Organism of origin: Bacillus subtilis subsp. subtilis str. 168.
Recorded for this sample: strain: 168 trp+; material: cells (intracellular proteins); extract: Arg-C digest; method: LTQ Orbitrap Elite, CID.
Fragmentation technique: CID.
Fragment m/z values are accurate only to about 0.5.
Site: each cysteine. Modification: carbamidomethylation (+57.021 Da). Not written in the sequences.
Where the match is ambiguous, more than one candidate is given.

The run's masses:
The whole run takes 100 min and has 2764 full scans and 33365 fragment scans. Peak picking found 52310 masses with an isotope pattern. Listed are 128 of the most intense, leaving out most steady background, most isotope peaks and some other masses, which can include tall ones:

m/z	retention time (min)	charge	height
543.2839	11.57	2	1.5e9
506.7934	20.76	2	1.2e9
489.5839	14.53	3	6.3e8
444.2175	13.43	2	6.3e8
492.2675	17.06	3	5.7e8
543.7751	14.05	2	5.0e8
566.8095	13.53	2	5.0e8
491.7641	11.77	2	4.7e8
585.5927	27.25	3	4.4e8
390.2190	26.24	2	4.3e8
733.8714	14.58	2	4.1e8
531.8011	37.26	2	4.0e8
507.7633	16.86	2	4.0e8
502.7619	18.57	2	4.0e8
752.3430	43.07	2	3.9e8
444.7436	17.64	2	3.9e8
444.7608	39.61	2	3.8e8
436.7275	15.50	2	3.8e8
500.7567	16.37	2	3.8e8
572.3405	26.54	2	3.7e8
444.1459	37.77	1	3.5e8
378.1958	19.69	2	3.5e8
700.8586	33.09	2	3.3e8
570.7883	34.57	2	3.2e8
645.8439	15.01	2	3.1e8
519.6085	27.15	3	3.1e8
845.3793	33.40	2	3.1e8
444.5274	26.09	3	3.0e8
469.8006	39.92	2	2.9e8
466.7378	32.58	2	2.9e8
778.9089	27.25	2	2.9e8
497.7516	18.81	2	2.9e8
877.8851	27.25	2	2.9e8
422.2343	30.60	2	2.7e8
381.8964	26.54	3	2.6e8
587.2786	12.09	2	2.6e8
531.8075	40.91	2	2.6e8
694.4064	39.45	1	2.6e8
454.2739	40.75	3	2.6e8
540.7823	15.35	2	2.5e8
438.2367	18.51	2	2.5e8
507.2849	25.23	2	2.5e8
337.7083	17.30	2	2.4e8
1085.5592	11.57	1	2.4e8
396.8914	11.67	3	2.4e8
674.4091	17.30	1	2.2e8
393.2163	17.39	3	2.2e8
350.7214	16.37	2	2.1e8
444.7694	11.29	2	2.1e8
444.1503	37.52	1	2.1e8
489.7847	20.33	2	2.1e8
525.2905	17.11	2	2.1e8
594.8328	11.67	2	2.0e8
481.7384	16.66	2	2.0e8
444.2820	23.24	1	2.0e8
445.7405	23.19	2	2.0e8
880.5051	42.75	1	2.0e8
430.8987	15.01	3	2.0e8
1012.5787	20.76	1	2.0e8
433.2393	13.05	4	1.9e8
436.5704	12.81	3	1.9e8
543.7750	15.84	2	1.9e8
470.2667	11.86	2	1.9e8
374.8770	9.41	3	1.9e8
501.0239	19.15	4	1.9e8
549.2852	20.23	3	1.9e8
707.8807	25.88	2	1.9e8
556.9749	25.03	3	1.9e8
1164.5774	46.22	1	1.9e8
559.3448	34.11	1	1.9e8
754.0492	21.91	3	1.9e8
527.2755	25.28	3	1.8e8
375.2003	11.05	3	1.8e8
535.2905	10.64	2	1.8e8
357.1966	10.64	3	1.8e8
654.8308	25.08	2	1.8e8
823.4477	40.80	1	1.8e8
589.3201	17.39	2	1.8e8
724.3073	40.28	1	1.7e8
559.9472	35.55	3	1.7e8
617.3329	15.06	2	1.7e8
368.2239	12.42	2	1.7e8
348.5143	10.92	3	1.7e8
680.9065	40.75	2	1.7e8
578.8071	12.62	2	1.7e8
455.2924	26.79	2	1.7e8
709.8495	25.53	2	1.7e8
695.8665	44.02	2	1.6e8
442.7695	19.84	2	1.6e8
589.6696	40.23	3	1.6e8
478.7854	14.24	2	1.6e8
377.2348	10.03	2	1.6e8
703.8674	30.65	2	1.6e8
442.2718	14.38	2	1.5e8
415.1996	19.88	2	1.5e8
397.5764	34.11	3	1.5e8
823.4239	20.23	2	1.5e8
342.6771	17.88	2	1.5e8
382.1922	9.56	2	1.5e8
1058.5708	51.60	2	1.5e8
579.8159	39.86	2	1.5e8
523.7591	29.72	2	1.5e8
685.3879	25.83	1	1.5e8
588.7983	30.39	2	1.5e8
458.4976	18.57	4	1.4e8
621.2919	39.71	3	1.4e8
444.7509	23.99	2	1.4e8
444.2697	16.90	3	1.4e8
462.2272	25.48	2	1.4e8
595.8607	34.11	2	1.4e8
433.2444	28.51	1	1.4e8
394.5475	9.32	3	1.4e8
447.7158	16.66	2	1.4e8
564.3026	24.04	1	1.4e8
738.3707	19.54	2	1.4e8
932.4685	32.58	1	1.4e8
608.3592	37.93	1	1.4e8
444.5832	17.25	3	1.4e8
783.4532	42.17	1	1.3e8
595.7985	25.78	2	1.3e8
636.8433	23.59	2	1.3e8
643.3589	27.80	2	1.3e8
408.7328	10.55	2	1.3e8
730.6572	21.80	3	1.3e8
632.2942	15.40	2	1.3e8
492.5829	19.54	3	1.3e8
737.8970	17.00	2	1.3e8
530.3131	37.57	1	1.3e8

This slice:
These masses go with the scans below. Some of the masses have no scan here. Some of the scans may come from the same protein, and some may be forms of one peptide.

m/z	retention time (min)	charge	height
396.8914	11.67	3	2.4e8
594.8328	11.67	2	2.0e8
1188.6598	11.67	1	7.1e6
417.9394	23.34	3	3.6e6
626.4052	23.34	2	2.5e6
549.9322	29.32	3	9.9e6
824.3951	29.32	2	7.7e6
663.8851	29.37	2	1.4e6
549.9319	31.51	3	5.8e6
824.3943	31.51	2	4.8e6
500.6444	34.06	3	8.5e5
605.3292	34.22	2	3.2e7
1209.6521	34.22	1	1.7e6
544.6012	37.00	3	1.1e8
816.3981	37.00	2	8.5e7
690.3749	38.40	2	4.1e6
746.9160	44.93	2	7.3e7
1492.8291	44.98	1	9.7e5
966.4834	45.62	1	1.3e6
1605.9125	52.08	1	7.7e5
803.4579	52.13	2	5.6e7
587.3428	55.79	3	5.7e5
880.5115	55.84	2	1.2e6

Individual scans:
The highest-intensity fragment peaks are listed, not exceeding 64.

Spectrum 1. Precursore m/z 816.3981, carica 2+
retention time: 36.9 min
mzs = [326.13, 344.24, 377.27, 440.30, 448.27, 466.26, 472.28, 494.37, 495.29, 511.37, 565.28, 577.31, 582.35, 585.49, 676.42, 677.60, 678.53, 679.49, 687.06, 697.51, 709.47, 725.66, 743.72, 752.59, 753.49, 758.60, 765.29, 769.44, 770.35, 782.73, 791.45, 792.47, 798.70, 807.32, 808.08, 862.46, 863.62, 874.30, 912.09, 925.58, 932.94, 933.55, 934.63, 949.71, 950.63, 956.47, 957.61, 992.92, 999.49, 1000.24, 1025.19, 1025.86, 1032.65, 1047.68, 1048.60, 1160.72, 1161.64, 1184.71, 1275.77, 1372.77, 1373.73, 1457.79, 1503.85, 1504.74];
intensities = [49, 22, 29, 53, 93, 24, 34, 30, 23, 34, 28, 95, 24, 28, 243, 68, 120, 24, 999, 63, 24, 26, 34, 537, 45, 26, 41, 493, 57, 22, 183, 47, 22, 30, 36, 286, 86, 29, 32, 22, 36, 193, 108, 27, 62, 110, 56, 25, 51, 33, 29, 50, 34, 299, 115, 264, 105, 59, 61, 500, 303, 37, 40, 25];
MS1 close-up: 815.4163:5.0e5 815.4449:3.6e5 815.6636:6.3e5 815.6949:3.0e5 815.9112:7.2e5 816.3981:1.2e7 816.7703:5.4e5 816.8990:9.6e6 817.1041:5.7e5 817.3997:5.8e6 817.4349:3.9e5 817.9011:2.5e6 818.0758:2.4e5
Labelled peaks: 377.27: y3, 448.27: y4, 577.31: y5, 676.42: y6, 791.45: y7, 862.46: y8, 933.55: y9, 1047.68: y10, 1160.72: y11, 1275.77: y12, 1372.77: y13, 687.06: y13²⁺, 1503.85: y14, 752.59: y14²⁺, 472.28: b4, 585.49: b5, 956.47: b9, 1184.71: b11, 1457.79: b14, 677.60: y6+i, 792.47: y7+i, 863.62: y8+i, 934.63: y9+i, 957.61: b9+i, 1048.60: y10+i, 1161.64: y11+i, 1373.73: y13+i, 1504.74: y14+i
Suggested sequence: KMPDLNAADVEAAMR
Estimated confidence: 99%
Not ruled out: nothing close
Protein: Large ribosomal subunit protein uL11 (rplK, Q06796)

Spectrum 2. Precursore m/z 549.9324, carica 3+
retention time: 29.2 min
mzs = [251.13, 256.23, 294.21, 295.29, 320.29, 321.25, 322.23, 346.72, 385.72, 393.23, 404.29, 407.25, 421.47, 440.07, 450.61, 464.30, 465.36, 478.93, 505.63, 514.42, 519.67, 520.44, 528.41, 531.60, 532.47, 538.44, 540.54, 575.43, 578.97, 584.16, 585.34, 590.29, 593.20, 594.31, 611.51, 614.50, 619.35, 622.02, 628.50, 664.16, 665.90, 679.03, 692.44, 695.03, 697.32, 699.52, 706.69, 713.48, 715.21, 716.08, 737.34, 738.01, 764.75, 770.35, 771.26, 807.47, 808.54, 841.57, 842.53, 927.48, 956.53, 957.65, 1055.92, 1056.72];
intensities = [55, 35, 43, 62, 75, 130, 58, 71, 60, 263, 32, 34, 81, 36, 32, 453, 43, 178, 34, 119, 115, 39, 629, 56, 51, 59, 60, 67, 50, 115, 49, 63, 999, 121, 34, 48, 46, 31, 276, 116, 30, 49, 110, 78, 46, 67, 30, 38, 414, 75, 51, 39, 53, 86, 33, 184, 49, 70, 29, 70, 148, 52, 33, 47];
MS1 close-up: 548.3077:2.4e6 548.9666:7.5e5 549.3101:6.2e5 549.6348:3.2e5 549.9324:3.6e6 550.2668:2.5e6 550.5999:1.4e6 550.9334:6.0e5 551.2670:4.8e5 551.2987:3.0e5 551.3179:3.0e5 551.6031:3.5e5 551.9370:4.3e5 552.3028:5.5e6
Compared with scan 1, the neutral mass is about 15.99 Da heavier. Shared peaks include scan 1's b9. Shifted by that mass, divided by the ion's charge: scan 1's y3 to 393.23, y4 to 464.30, y6 to 692.44, y7 to 807.47, y13²⁺ to 695.03.
Labelled peaks: 393.23: y3, 464.30: y4, 692.44: y6, 807.47: y7, 404.29: y7²⁺, 695.03: y13²⁺, 699.52: b6, 770.35: b7, 385.72: b7²⁺, 841.57: b8, 421.47: b8²⁺, 956.53: b9, 478.93: b9²⁺, 528.41: b10²⁺, 628.50: b12²⁺, 664.16: b13²⁺, 519.67: b10-H2O²⁺ or b10-NH3²⁺, 584.16: b11-H2O²⁺ or b11-NH3²⁺, 593.20: y5 or b11²⁺, 465.36: y4+i, 771.26: b7+i, 808.54: y7+i, 842.53: b8+i, 957.65: b9+i
Suggested sequence: KMPDLNAADVEAAM(+15.99)R
Estimated confidence: 99%
Not ruled out: nothing close
Protein: Large ribosomal subunit protein uL11 (rplK, Q06796)

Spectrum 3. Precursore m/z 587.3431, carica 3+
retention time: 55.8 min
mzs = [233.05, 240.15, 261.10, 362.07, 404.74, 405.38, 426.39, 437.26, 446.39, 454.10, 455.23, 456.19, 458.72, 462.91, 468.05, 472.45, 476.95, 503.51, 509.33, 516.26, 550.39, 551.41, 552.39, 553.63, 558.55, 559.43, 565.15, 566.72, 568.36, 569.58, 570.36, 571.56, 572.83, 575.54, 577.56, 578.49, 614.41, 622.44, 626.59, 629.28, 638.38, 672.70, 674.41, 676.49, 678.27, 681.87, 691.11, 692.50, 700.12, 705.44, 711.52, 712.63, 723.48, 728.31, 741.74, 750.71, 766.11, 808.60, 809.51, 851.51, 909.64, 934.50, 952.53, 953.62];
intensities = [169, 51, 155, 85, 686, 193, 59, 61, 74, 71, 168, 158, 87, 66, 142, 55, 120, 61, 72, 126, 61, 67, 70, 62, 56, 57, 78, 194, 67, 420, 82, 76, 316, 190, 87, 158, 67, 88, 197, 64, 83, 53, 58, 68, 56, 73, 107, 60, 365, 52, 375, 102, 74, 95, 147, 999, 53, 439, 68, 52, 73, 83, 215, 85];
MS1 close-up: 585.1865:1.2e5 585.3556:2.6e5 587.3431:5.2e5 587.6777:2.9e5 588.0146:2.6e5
Labelled peaks: 472.45: y4, 614.41: y6, 711.52: y7, 808.60: y8, 404.74: y8²⁺, 909.64: y9, 455.23: y9²⁺, 569.58: y11²⁺, 626.59: y12²⁺, 700.12: y13²⁺, 750.71: y14²⁺, 261.10: b2, 509.33: b4, 622.44: b5, 723.48: b6, 851.51: b7, 426.39: b7²⁺, 952.53: b8, 476.95: b8²⁺, 691.11: y13-H2O²⁺, 705.44: b6-H2O, 934.50: b8-H2O, 712.63: y7+i, 809.51: y8+i, 953.62: b8+i
Suggested sequence: (+26.02)-SFTFITKTPPAAVLLK
Estimated confidence: 80%
Not ruled out: nothing close
Protein: Large ribosomal subunit protein uL11 (rplK, Q06796), if the peptide is right

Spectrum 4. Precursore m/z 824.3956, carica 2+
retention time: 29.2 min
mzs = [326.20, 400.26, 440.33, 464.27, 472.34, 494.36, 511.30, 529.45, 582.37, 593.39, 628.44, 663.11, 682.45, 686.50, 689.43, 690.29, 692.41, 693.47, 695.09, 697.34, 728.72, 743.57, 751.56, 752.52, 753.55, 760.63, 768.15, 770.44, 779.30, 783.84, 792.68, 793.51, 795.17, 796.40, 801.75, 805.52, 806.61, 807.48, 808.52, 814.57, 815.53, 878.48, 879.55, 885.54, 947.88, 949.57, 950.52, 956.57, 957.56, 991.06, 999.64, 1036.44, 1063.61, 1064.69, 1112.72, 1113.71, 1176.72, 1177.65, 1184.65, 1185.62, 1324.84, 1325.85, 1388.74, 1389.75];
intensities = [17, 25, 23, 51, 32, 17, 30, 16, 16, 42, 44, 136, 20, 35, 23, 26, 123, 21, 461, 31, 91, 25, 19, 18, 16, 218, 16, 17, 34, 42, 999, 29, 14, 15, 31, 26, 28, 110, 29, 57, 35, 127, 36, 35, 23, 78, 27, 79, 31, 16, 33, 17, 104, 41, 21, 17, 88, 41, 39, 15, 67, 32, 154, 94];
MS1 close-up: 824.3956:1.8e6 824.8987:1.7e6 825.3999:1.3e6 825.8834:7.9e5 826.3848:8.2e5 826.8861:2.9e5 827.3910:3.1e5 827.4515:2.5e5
The same neutral mass as scan 2, at another charge and at about the same time. Recurring here: that scan's b9, y4, y6, y7 and y13²⁺.
Labelled peaks: 464.27: y4, 593.39: y5, 692.41: y6, 807.48: y7, 878.48: y8, 949.57: y9, 1063.61: y10, 1176.72: y11, 1388.74: y13, 695.09: y13²⁺, 760.63: y14²⁺, 472.34: b4, 956.57: b9, 1184.65: b11, 682.45: b6-NH3, 693.47: y6+i, 808.52: y7+i, 879.55: y8+i, 950.52: y9+i, 957.56: b9+i, 1064.69: y10+i, 1177.65: y11+i, 1185.62: b11+i, 1389.75: y13+i
Suggested sequence: KMPDLNAADVEAAM(+15.99)R
Estimated confidence: 99%
Not ruled out: nothing close
Protein: Large ribosomal subunit protein uL11 (rplK, Q06796)

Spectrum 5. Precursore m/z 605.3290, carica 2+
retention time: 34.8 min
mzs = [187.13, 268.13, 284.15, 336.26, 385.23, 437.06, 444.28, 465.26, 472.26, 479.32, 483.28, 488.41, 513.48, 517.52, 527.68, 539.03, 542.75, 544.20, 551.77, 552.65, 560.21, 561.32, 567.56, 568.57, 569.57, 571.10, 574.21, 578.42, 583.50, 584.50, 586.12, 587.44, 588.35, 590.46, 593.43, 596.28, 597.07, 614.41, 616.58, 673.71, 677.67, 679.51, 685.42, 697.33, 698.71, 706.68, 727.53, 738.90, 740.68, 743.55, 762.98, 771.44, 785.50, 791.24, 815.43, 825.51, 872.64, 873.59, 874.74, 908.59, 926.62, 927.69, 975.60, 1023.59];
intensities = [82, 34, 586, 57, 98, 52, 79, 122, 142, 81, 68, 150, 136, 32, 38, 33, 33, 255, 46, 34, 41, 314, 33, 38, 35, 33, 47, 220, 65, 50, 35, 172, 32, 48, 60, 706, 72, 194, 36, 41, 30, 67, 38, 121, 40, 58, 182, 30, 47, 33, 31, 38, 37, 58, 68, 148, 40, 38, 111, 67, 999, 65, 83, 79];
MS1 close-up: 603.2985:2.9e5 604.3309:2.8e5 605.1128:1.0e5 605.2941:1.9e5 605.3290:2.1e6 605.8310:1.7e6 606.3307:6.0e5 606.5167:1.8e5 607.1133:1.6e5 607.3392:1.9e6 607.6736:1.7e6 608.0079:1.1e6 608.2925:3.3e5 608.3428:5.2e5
Labelled peaks: 187.13: y2, 284.15: y3, 385.23: y4, 513.48: y5, 614.41: y6, 727.53: y7, 874.74: y8, 975.60: y9, 488.41: y9²⁺, 336.26: b3, 483.28: b4, 697.33: b6, 825.51: b7, 926.62: b8, 1023.59: b9, 479.32: y9-H2O²⁺, 465.26: b4-H2O, 578.42: b5-H2O, 908.59: b8-H2O, 927.69: b8+i
Suggested sequence: SFTFITKTPPA
Estimated confidence: 99%
Not ruled out: nothing close
Protein: Large ribosomal subunit protein uL11 (rplK, Q06796)

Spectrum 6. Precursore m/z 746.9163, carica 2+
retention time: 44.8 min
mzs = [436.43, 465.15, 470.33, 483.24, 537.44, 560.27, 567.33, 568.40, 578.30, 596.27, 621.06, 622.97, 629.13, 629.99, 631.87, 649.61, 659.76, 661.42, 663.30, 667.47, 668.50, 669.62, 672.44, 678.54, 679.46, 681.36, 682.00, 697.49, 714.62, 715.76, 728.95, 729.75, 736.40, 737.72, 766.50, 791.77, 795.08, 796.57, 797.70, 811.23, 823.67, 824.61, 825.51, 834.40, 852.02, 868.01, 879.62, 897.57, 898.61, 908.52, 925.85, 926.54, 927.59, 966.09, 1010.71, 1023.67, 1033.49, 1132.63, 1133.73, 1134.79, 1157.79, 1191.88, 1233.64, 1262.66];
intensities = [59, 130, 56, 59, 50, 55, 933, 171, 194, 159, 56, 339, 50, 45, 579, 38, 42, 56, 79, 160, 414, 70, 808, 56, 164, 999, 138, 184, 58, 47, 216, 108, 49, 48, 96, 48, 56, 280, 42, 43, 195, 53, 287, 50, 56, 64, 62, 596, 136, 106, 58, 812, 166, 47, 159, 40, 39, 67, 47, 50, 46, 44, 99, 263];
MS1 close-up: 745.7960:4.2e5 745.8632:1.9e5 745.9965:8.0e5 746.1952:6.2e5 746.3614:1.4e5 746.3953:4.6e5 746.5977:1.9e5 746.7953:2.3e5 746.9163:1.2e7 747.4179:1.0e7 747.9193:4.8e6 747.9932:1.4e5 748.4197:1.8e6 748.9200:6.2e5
Compared with scan 5, this peptide measures about 283.17 Da heavier. The peaks in common include scan 5's b4, b6, b7, b8 and b9. Shifted by that mass: scan 5's y2 to 470.33 (y5 here), y3 to 567.33 (y6 here), y4 to 668.50 (y7 here), y5 to 796.57 (y8 here), y6 to 897.57 (y9 here).
Labelled peaks: 470.33: y5, 567.33: y6, 668.50: y7, 796.57: y8, 897.57: y9, 1010.71: y10, 1157.79: y11, 483.24: b4, 596.27: b5, 697.49: b6, 825.51: b7, 926.54: b8, 1023.67: b9, 1262.66: b12, 631.87: b12²⁺, 681.36: b13²⁺, 879.62: y9-H2O, 465.15: b4-H2O, 578.30: b5-H2O, 679.46: b6-H2O, 908.52: b8-H2O, 669.62: y7+i, 797.70: y8+i, 898.61: y9+i, 927.59: b8+i
Suggested sequence: SFTFITKTPPAAVL
Estimated confidence: 99%
Not ruled out: nothing close
Protein: Large ribosomal subunit protein uL11 (rplK, Q06796)

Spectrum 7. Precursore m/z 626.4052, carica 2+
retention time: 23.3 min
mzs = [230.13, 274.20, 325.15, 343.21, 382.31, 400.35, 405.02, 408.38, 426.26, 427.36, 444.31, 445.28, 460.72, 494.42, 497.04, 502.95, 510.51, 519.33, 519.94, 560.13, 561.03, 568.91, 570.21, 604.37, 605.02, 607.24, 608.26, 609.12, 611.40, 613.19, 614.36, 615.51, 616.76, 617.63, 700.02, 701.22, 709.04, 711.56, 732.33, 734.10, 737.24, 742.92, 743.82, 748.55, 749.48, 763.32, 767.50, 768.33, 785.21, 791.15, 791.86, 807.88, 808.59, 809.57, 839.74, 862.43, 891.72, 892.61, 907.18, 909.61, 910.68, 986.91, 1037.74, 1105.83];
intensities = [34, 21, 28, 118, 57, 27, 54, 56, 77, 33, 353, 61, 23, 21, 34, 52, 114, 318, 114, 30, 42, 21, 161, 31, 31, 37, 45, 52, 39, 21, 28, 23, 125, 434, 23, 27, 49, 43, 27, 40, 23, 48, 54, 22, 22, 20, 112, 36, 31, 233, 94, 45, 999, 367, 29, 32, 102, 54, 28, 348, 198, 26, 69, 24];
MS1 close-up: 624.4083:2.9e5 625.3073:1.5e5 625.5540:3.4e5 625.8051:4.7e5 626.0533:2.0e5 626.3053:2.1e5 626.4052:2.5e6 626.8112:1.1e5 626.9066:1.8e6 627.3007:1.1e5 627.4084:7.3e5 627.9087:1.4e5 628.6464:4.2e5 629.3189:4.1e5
Labelled peaks: 614.36: y6, 711.56: y7, 808.59: y8, 909.61: y9, 1037.74: y10, 519.33: y10²⁺, 570.21: y11²⁺, 343.21: b3, 444.31: b4, 1105.83: b11, 510.51: y10-H2O²⁺, 426.26: b4-H2O, 617.63: prec-H2O²⁺, 445.28: b4+i, 809.57: y8+i, 910.68: y9+i
Suggested sequence: ITKTPPAAVLLK
Estimated confidence: 99%
Not ruled out: nothing close
Protein: Large ribosomal subunit protein uL11 (rplK, Q06796)

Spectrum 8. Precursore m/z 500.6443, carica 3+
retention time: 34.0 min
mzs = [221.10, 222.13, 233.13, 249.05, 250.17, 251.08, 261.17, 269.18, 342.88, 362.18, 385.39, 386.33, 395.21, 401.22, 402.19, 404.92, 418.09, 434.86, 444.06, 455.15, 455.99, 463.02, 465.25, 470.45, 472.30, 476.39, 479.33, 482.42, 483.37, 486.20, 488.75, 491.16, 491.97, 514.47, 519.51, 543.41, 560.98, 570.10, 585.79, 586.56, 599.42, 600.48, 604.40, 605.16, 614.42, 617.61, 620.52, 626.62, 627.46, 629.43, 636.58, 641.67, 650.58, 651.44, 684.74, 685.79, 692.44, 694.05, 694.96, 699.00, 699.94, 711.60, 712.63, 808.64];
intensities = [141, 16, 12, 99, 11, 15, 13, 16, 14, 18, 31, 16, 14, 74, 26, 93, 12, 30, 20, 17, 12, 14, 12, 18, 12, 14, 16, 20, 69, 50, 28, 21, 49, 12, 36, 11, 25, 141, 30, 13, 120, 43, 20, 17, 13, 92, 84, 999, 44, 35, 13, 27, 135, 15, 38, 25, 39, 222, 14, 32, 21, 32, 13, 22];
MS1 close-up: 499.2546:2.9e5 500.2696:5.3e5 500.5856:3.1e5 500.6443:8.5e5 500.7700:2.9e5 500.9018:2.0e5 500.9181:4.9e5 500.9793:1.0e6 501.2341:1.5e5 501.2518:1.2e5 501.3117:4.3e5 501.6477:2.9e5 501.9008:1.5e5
Against scan 7, the neutral mass is about 248.12 Da heavier. Shared peaks include that scan's y7, y8, y10²⁺ and y11²⁺. Moved by the same mass: that scan's b4 to 692.44 (b6 here).
Labelled peaks: 711.60: y7, 808.64: y8, 404.92: y8²⁺, 519.51: y10²⁺, 570.10: y11²⁺, 626.62: y12²⁺, 249.05: b2, 692.44: b6, 617.61: y12-H2O²⁺, 221.10: a2, 712.63: y7+i
Suggested sequence: TFITKTPPAAVLLK
Estimated confidence: 99%
Not ruled out: nothing close
Protein: Large ribosomal subunit protein uL11 (rplK, Q06796)

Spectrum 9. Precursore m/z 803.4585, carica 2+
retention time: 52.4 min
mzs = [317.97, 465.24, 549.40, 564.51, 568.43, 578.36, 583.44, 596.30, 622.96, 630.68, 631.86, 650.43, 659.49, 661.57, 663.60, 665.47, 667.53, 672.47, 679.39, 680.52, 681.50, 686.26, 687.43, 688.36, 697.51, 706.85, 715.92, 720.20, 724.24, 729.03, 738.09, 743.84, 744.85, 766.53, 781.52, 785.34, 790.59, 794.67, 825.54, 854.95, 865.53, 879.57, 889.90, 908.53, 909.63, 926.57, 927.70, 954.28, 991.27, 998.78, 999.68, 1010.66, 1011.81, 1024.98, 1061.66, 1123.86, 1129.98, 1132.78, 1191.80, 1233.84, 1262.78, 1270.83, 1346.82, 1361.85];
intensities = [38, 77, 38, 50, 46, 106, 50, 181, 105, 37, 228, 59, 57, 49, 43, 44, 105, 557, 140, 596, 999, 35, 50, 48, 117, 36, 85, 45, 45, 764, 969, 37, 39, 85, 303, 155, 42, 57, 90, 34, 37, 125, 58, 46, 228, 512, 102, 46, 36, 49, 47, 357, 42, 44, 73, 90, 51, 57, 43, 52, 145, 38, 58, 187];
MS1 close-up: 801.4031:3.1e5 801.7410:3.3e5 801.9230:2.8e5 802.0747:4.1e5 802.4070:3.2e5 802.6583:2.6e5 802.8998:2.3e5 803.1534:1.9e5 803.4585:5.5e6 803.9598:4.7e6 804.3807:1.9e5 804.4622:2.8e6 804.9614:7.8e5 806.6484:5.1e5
Compared with scan 6, the neutral mass is about 113.08 Da heavier. Recurring here: that scan's b5, b6, b7, b8, b12, b12²⁺ and b13²⁺. Shifted by that mass: that scan's y5 to 583.44 (y6 here), y6 to 680.52 (y7 here), y7 to 781.52 (y8 here), y8 to 909.63 (y9 here), y9 to 1010.66 (y10 here).
Labelled peaks: 583.44: y6, 680.52: y7, 781.52: y8, 909.63: y9, 1010.66: y10, 1123.86: y11, 1270.83: y12, 596.30: b5, 697.51: b6, 825.54: b7, 926.57: b8, 1191.80: b11, 1262.78: b12, 631.86: b12²⁺, 1361.85: b13, 681.50: b13²⁺, 738.09: b14²⁺, 465.24: b4-H2O, 578.36: b5-H2O, 679.39: b6-H2O, 908.53: b8-H2O, 622.96: b12-H2O²⁺, 568.43: a5, 794.67: prec-H2O²⁺, 927.70: b8+i, 1011.81: y10+i
Suggested sequence: SFTFITKTPPAAVLL
Estimated confidence: 99%
Not ruled out: nothing close
Protein: Large ribosomal subunit protein uL11 (rplK, Q06796)

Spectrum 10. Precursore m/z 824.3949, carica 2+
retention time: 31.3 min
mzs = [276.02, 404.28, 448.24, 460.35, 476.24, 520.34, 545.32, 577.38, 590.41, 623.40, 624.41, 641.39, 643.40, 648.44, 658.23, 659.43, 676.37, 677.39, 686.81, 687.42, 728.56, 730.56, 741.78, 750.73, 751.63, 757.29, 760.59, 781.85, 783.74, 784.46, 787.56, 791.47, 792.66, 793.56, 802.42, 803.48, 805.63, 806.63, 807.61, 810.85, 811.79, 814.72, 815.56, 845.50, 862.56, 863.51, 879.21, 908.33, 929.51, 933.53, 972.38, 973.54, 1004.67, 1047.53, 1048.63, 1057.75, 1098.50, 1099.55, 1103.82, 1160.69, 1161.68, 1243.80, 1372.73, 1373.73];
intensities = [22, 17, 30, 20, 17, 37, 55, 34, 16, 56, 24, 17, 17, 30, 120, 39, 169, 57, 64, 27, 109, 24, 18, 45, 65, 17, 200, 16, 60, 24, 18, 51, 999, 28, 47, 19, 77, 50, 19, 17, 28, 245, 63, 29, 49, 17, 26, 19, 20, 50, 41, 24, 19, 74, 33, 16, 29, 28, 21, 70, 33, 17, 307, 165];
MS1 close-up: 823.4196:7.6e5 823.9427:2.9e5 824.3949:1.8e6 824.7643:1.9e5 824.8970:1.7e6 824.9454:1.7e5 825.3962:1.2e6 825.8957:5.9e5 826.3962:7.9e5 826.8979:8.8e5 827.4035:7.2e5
Against scan 1, the neutral mass is about 15.99 Da heavier. The peaks in common include scan 1's y5, y6, y7, y8, y9, y10, y11 and y13. Shifted by that mass, divided by the ion's charge: scan 1's b9 to 972.38, y14²⁺ to 760.59.
Labelled peaks: 448.24: y4, 577.38: y5, 676.37: y6, 791.47: y7, 862.56: y8, 933.53: y9, 1047.53: y10, 1160.69: y11, 1372.73: y13, 760.59: y14²⁺, 972.38: b9, 845.50: y8-NH3, 728.56: b14-H2O²⁺, 460.35: a4, 687.42: a6, 677.39: y6+i, 863.51: y8+i, 973.54: b9+i, 1048.63: y10+i, 1161.68: y11+i, 1373.73: y13+i
Suggested sequence: KM(+15.99)PDLNAADVEAAMR
Estimated confidence: 99%
Not ruled out: nothing close
Protein: Large ribosomal subunit protein uL11 (rplK, Q06796)

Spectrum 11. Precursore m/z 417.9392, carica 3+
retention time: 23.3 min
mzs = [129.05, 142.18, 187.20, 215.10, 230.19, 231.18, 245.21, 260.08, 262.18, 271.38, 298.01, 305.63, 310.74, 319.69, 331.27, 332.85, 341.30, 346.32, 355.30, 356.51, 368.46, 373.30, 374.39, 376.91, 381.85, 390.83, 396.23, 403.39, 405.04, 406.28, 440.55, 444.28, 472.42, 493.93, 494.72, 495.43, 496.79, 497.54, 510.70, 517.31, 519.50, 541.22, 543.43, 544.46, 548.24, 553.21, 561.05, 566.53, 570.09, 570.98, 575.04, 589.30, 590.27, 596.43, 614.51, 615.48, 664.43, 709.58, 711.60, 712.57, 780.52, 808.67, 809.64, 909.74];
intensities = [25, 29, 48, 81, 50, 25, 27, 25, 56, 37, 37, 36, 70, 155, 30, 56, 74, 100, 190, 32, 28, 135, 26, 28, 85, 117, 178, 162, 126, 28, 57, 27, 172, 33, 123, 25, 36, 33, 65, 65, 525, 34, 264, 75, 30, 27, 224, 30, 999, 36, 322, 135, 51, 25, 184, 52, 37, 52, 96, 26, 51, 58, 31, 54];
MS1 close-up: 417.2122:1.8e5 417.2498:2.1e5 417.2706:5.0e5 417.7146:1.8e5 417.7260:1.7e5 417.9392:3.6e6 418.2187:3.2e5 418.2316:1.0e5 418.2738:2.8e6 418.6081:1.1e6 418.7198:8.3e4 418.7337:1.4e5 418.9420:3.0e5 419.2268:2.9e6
The same neutral mass as scan 7, at another charge and at about the same time. Recurring here: scan 7's b4, y6, y7, y8, y9, y10²⁺ and y11²⁺.
Labelled peaks: 373.30: y3, 472.42: y4, 543.43: y5, 614.51: y6, 711.60: y7, 808.67: y8, 405.04: y8²⁺, 909.74: y9, 519.50: y10²⁺, 570.09: y11²⁺, 215.10: b2, 444.28: b4, 319.69: b6²⁺, 709.58: b7, 780.52: b8, 390.83: b8²⁺, 561.05: y11-H2O²⁺, 346.32: b7-H2O²⁺, 381.85: b8-H2O²⁺, 355.30: b7²⁺ or y3-H2O, 374.39: y3+i, 544.46: y5+i, 615.48: y6+i, 712.57: y7+i, 809.64: y8+i
Suggested sequence: ITKTPPAAVLLK
Estimated confidence: 99%
Not ruled out: nothing close
Protein: Large ribosomal subunit protein uL11 (rplK, Q06796)

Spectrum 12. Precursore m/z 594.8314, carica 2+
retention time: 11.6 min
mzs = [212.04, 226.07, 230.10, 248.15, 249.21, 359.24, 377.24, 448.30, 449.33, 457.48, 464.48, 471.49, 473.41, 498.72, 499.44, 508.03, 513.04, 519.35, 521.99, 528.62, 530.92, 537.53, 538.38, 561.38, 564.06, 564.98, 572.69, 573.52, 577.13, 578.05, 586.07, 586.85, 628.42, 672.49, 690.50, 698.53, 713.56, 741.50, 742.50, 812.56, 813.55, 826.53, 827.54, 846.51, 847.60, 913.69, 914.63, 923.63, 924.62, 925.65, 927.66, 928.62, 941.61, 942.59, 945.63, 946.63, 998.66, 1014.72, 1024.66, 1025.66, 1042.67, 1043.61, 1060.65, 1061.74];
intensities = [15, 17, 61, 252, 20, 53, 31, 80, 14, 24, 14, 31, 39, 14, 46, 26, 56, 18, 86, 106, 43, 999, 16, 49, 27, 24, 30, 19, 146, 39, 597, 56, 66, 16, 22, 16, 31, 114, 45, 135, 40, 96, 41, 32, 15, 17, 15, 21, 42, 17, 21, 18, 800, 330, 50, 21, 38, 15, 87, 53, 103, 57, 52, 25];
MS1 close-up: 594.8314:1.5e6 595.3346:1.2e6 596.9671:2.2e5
Labelled peaks: 248.15: y2, 377.24: y3, 448.30: y4, 561.38: y5, 690.50: y6, 846.51: y7, 945.63: y8, 473.41: y8²⁺, 537.53: y9²⁺, 499.44: b4, 628.42: b5, 741.50: b6, 812.56: b7, 941.61: b8, 1042.67: b9, 521.99: b9²⁺, 359.24: y3-H2O, 927.66: y8-H2O, 528.62: y9-H2O²⁺, 923.63: b8-H2O, 924.62: b8-NH3, 1024.66: b9-H2O, 713.56: a6, 586.07: prec-H2O²⁺, 449.33: y4+i, 742.50: b6+i, 813.55: b7+i, 847.60: y7+i, 925.65: b8-NH3+i, 942.59: b8+i, 946.63: y8+i, 1043.61: b9+i
Suggested sequence: DKVREIAETK
Estimated confidence: 99%
Not ruled out: nothing close
Protein: Large ribosomal subunit protein uL11 (rplK, Q06796)

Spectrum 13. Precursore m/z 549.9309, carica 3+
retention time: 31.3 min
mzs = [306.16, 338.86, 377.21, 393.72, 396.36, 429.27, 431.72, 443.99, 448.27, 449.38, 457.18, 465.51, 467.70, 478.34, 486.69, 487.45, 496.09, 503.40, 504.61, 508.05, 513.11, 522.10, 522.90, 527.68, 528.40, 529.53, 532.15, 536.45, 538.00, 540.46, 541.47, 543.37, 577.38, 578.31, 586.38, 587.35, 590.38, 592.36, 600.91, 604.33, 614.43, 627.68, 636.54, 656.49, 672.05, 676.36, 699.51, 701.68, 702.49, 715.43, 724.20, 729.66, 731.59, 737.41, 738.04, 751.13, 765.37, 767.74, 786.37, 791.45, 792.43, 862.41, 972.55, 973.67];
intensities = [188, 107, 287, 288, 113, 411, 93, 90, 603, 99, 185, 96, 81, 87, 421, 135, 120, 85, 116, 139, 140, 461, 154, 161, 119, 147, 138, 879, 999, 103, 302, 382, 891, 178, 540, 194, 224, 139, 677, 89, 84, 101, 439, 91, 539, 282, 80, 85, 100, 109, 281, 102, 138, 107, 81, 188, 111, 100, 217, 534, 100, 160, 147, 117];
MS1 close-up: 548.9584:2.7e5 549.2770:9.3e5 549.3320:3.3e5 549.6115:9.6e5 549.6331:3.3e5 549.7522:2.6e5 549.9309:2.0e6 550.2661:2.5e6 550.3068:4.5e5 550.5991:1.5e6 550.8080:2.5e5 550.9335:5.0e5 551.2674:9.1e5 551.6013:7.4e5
The same neutral mass as scan 10, in a different charge state and at about the same time. Recurring here: scan 10's b9, y4, y5, y6, y7 and y8.
Labelled peaks: 306.16: y2, 377.21: y3, 448.27: y4, 577.38: y5, 676.36: y6, 338.86: y6²⁺, 791.45: y7, 396.36: y7²⁺, 862.41: y8, 431.72: y8²⁺, 467.70: y9²⁺, 715.43: b6, 786.37: b7, 393.72: b7²⁺, 429.27: b8²⁺, 972.55: b9, 486.69: b9²⁺, 536.45: b10²⁺, 600.91: b11²⁺, 636.54: b12²⁺, 672.05: b13²⁺, 737.41: b14²⁺, 449.38: y4+i, 578.31: y5+i, 792.43: y7+i, 973.67: b9+i
Suggested sequence: KM(+15.99)PDLNAADVEAAMR
Estimated confidence: 99%
Not ruled out: nothing close
Protein: Large ribosomal subunit protein uL11 (rplK, Q06796)

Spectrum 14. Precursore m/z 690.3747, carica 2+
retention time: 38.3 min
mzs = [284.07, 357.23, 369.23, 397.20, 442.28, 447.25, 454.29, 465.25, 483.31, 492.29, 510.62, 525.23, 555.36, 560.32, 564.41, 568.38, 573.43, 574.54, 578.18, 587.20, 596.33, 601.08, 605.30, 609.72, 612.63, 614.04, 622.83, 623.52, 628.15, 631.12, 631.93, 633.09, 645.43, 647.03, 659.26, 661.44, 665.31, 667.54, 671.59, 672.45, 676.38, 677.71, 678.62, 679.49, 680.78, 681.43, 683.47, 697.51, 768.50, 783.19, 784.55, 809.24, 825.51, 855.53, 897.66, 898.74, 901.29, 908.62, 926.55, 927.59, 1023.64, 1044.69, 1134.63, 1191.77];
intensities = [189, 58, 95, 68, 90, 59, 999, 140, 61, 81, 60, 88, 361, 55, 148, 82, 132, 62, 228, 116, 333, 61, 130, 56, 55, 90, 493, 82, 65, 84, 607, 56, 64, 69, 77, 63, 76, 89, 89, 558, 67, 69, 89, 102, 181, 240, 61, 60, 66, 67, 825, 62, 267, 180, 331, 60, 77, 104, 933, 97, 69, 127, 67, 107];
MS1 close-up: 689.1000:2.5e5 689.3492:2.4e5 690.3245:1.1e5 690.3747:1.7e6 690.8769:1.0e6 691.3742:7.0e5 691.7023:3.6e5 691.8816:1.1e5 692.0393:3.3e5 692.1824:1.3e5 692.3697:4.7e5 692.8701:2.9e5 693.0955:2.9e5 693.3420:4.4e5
Relative to scan 6, the neutral mass is about 113.08 Da lighter. Recurring here: that scan's b4, b5, b6, b7, b8, b9 and b12²⁺. Shifted by that mass: that scan's y5 to 357.23 (y4 here), y6 to 454.29 (y5 here), y7 to 555.36 (y6 here), y8 to 683.47 (y7 here), y9 to 784.55 (y8 here).
Labelled peaks: 357.23: y4, 454.29: y5, 555.36: y6, 683.47: y7, 784.55: y8, 897.66: y9, 1044.69: y10, 573.43: y11²⁺, 647.03: y12²⁺, 483.31: b4, 596.33: b5, 697.51: b6, 825.51: b7, 926.55: b8, 1023.64: b9, 1191.77: b11, 631.93: b12²⁺, 564.41: y11-H2O²⁺, 465.25: b4-H2O, 679.49: b6-H2O, 908.62: b8-H2O, 568.38: a5, 681.43: prec-H2O²⁺, 898.74: y9+i, 927.59: b8+i
Suggested sequence: SFTFITKTPPAAV
Estimated confidence: 99%
Not ruled out: nothing close
Protein: Large ribosomal subunit protein uL11 (rplK, Q06796)

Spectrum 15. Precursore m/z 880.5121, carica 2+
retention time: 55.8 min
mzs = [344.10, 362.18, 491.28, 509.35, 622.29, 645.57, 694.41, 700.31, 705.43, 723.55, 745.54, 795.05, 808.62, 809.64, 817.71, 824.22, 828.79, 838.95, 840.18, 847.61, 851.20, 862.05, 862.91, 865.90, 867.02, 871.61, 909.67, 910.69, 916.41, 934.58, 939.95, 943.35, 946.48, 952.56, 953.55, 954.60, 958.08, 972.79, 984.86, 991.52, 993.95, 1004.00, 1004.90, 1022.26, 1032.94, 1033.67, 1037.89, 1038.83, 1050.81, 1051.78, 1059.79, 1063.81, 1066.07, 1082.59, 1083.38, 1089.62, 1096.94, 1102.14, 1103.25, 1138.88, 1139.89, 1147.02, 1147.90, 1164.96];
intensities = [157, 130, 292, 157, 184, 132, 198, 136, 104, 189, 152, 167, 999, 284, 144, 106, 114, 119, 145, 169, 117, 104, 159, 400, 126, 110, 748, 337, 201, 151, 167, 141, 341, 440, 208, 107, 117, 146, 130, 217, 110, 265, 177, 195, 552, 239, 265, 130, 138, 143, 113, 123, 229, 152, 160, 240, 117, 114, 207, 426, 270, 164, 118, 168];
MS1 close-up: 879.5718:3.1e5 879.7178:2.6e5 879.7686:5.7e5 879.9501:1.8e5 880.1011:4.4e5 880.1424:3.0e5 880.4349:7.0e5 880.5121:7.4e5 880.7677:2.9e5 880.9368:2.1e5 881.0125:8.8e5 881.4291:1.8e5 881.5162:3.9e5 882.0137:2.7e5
Against scan 8, this peptide measures about 260.10 Da heavier. Shared peaks include scan 8's y8. Shifted by that mass, divided by the ion's charge: scan 8's b2 to 509.35 (b4 here), b6 to 952.56 (b8 here), y11²⁺ to 700.31 (y13²⁺ here).
Labelled peaks: 808.62: y8, 909.67: y9, 1037.89: y10, 1138.88: y11, 700.31: y13²⁺, 824.22: y15²⁺, 362.18: b3, 509.35: b4, 622.29: b5, 723.55: b6, 952.56: b8, 491.28: b4-H2O, 705.43: b6-H2O, 934.58: b8-H2O, 871.61: prec-H2O²⁺, 809.64: y8+i, 910.69: y9+i, 953.55: b8+i, 1038.83: y10+i, 1139.89: y11+i
Suggested sequence: (+26.02)-SFTFITKTPPAAVLLK
Estimated confidence: 90%
Not ruled out: nothing close
Protein: Large ribosomal subunit protein uL11 (rplK, Q06796)

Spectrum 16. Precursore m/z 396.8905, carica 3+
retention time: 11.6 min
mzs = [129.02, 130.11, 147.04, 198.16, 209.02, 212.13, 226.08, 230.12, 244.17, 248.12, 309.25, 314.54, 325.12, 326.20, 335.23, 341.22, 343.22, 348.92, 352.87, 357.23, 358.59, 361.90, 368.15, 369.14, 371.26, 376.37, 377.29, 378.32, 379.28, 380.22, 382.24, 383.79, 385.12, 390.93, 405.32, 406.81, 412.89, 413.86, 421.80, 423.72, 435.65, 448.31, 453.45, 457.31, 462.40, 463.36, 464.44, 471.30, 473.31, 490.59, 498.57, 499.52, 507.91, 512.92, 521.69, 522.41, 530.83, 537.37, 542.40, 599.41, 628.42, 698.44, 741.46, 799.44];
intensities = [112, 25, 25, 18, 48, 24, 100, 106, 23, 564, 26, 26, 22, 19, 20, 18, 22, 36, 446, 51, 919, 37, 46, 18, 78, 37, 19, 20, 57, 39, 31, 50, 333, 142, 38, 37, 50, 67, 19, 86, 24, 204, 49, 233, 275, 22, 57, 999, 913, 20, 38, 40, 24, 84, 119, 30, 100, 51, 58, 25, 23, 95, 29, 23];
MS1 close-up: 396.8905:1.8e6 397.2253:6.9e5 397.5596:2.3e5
The same neutral mass as scan 12, at another charge and at about the same time. Recurring here: that scan's b5, b6, b9²⁺, y2, y4, y8²⁺ and y9²⁺.
Labelled peaks: 147.04: y1, 248.12: y2, 448.31: y4, 423.72: y7²⁺, 473.31: y8²⁺, 537.37: y9²⁺, 358.59: y9³⁺, 244.17: b2, 343.22: b3, 628.42: b5, 741.46: b6, 371.26: b6²⁺, 406.81: b7²⁺, 471.30: b8²⁺, 521.69: b9²⁺, 129.02: y1-H2O, 230.12: y2-H2O, 226.08: b2-H2O, 462.40: b8-H2O²⁺, 512.92: b9-H2O²⁺, 390.93: prec-H2O³⁺
Suggested sequence: DKVREIAETK
Estimated confidence: 99%
Not ruled out: nothing close
Protein: Large ribosomal subunit protein uL11 (rplK, Q06796)

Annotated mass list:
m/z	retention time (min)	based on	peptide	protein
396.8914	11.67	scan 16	DKVREIAETK	rplK
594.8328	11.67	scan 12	DKVREIAETK	rplK
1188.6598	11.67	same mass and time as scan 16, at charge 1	DKVREIAETK	rplK
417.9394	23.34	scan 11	ITKTPPAAVLLK	rplK
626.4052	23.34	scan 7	ITKTPPAAVLLK	rplK
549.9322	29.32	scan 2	KMPDLNAADVEAAM(+15.99)R	rplK
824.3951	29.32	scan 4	KMPDLNAADVEAAM(+15.99)R	rplK
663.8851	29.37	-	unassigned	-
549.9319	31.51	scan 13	KM(+15.99)PDLNAADVEAAMR	rplK
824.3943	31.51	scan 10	KM(+15.99)PDLNAADVEAAMR	rplK
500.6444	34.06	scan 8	TFITKTPPAAVLLK	rplK
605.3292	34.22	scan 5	SFTFITKTPPA	rplK
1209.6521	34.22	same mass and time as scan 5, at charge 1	SFTFITKTPPA	rplK
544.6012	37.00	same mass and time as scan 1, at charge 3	KMPDLNAADVEAAMR	rplK
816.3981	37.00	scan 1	KMPDLNAADVEAAMR	rplK
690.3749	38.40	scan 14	SFTFITKTPPAAV	rplK
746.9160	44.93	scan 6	SFTFITKTPPAAVL	rplK
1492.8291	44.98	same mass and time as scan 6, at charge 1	SFTFITKTPPAAVL	rplK
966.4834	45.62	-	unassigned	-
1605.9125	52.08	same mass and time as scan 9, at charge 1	SFTFITKTPPAAVLL	rplK
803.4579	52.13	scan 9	SFTFITKTPPAAVLL	rplK
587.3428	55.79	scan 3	(+26.02)-SFTFITKTPPAAVLLK (uncertain)	rplK, if the peptide is right
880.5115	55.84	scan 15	(+26.02)-SFTFITKTPPAAVLLK	rplK

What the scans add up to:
- Scans 1, 2, 4, 5, 6, 7, 8, 9, 10, 11, 12, 13, 14, 15 and 16: 9 peptides of Large ribosomal subunit protein uL11 (rplK, Q06796). These scans cover residues 65-80 and 103-126 of its 141 residues. Scan 3 may belong here too.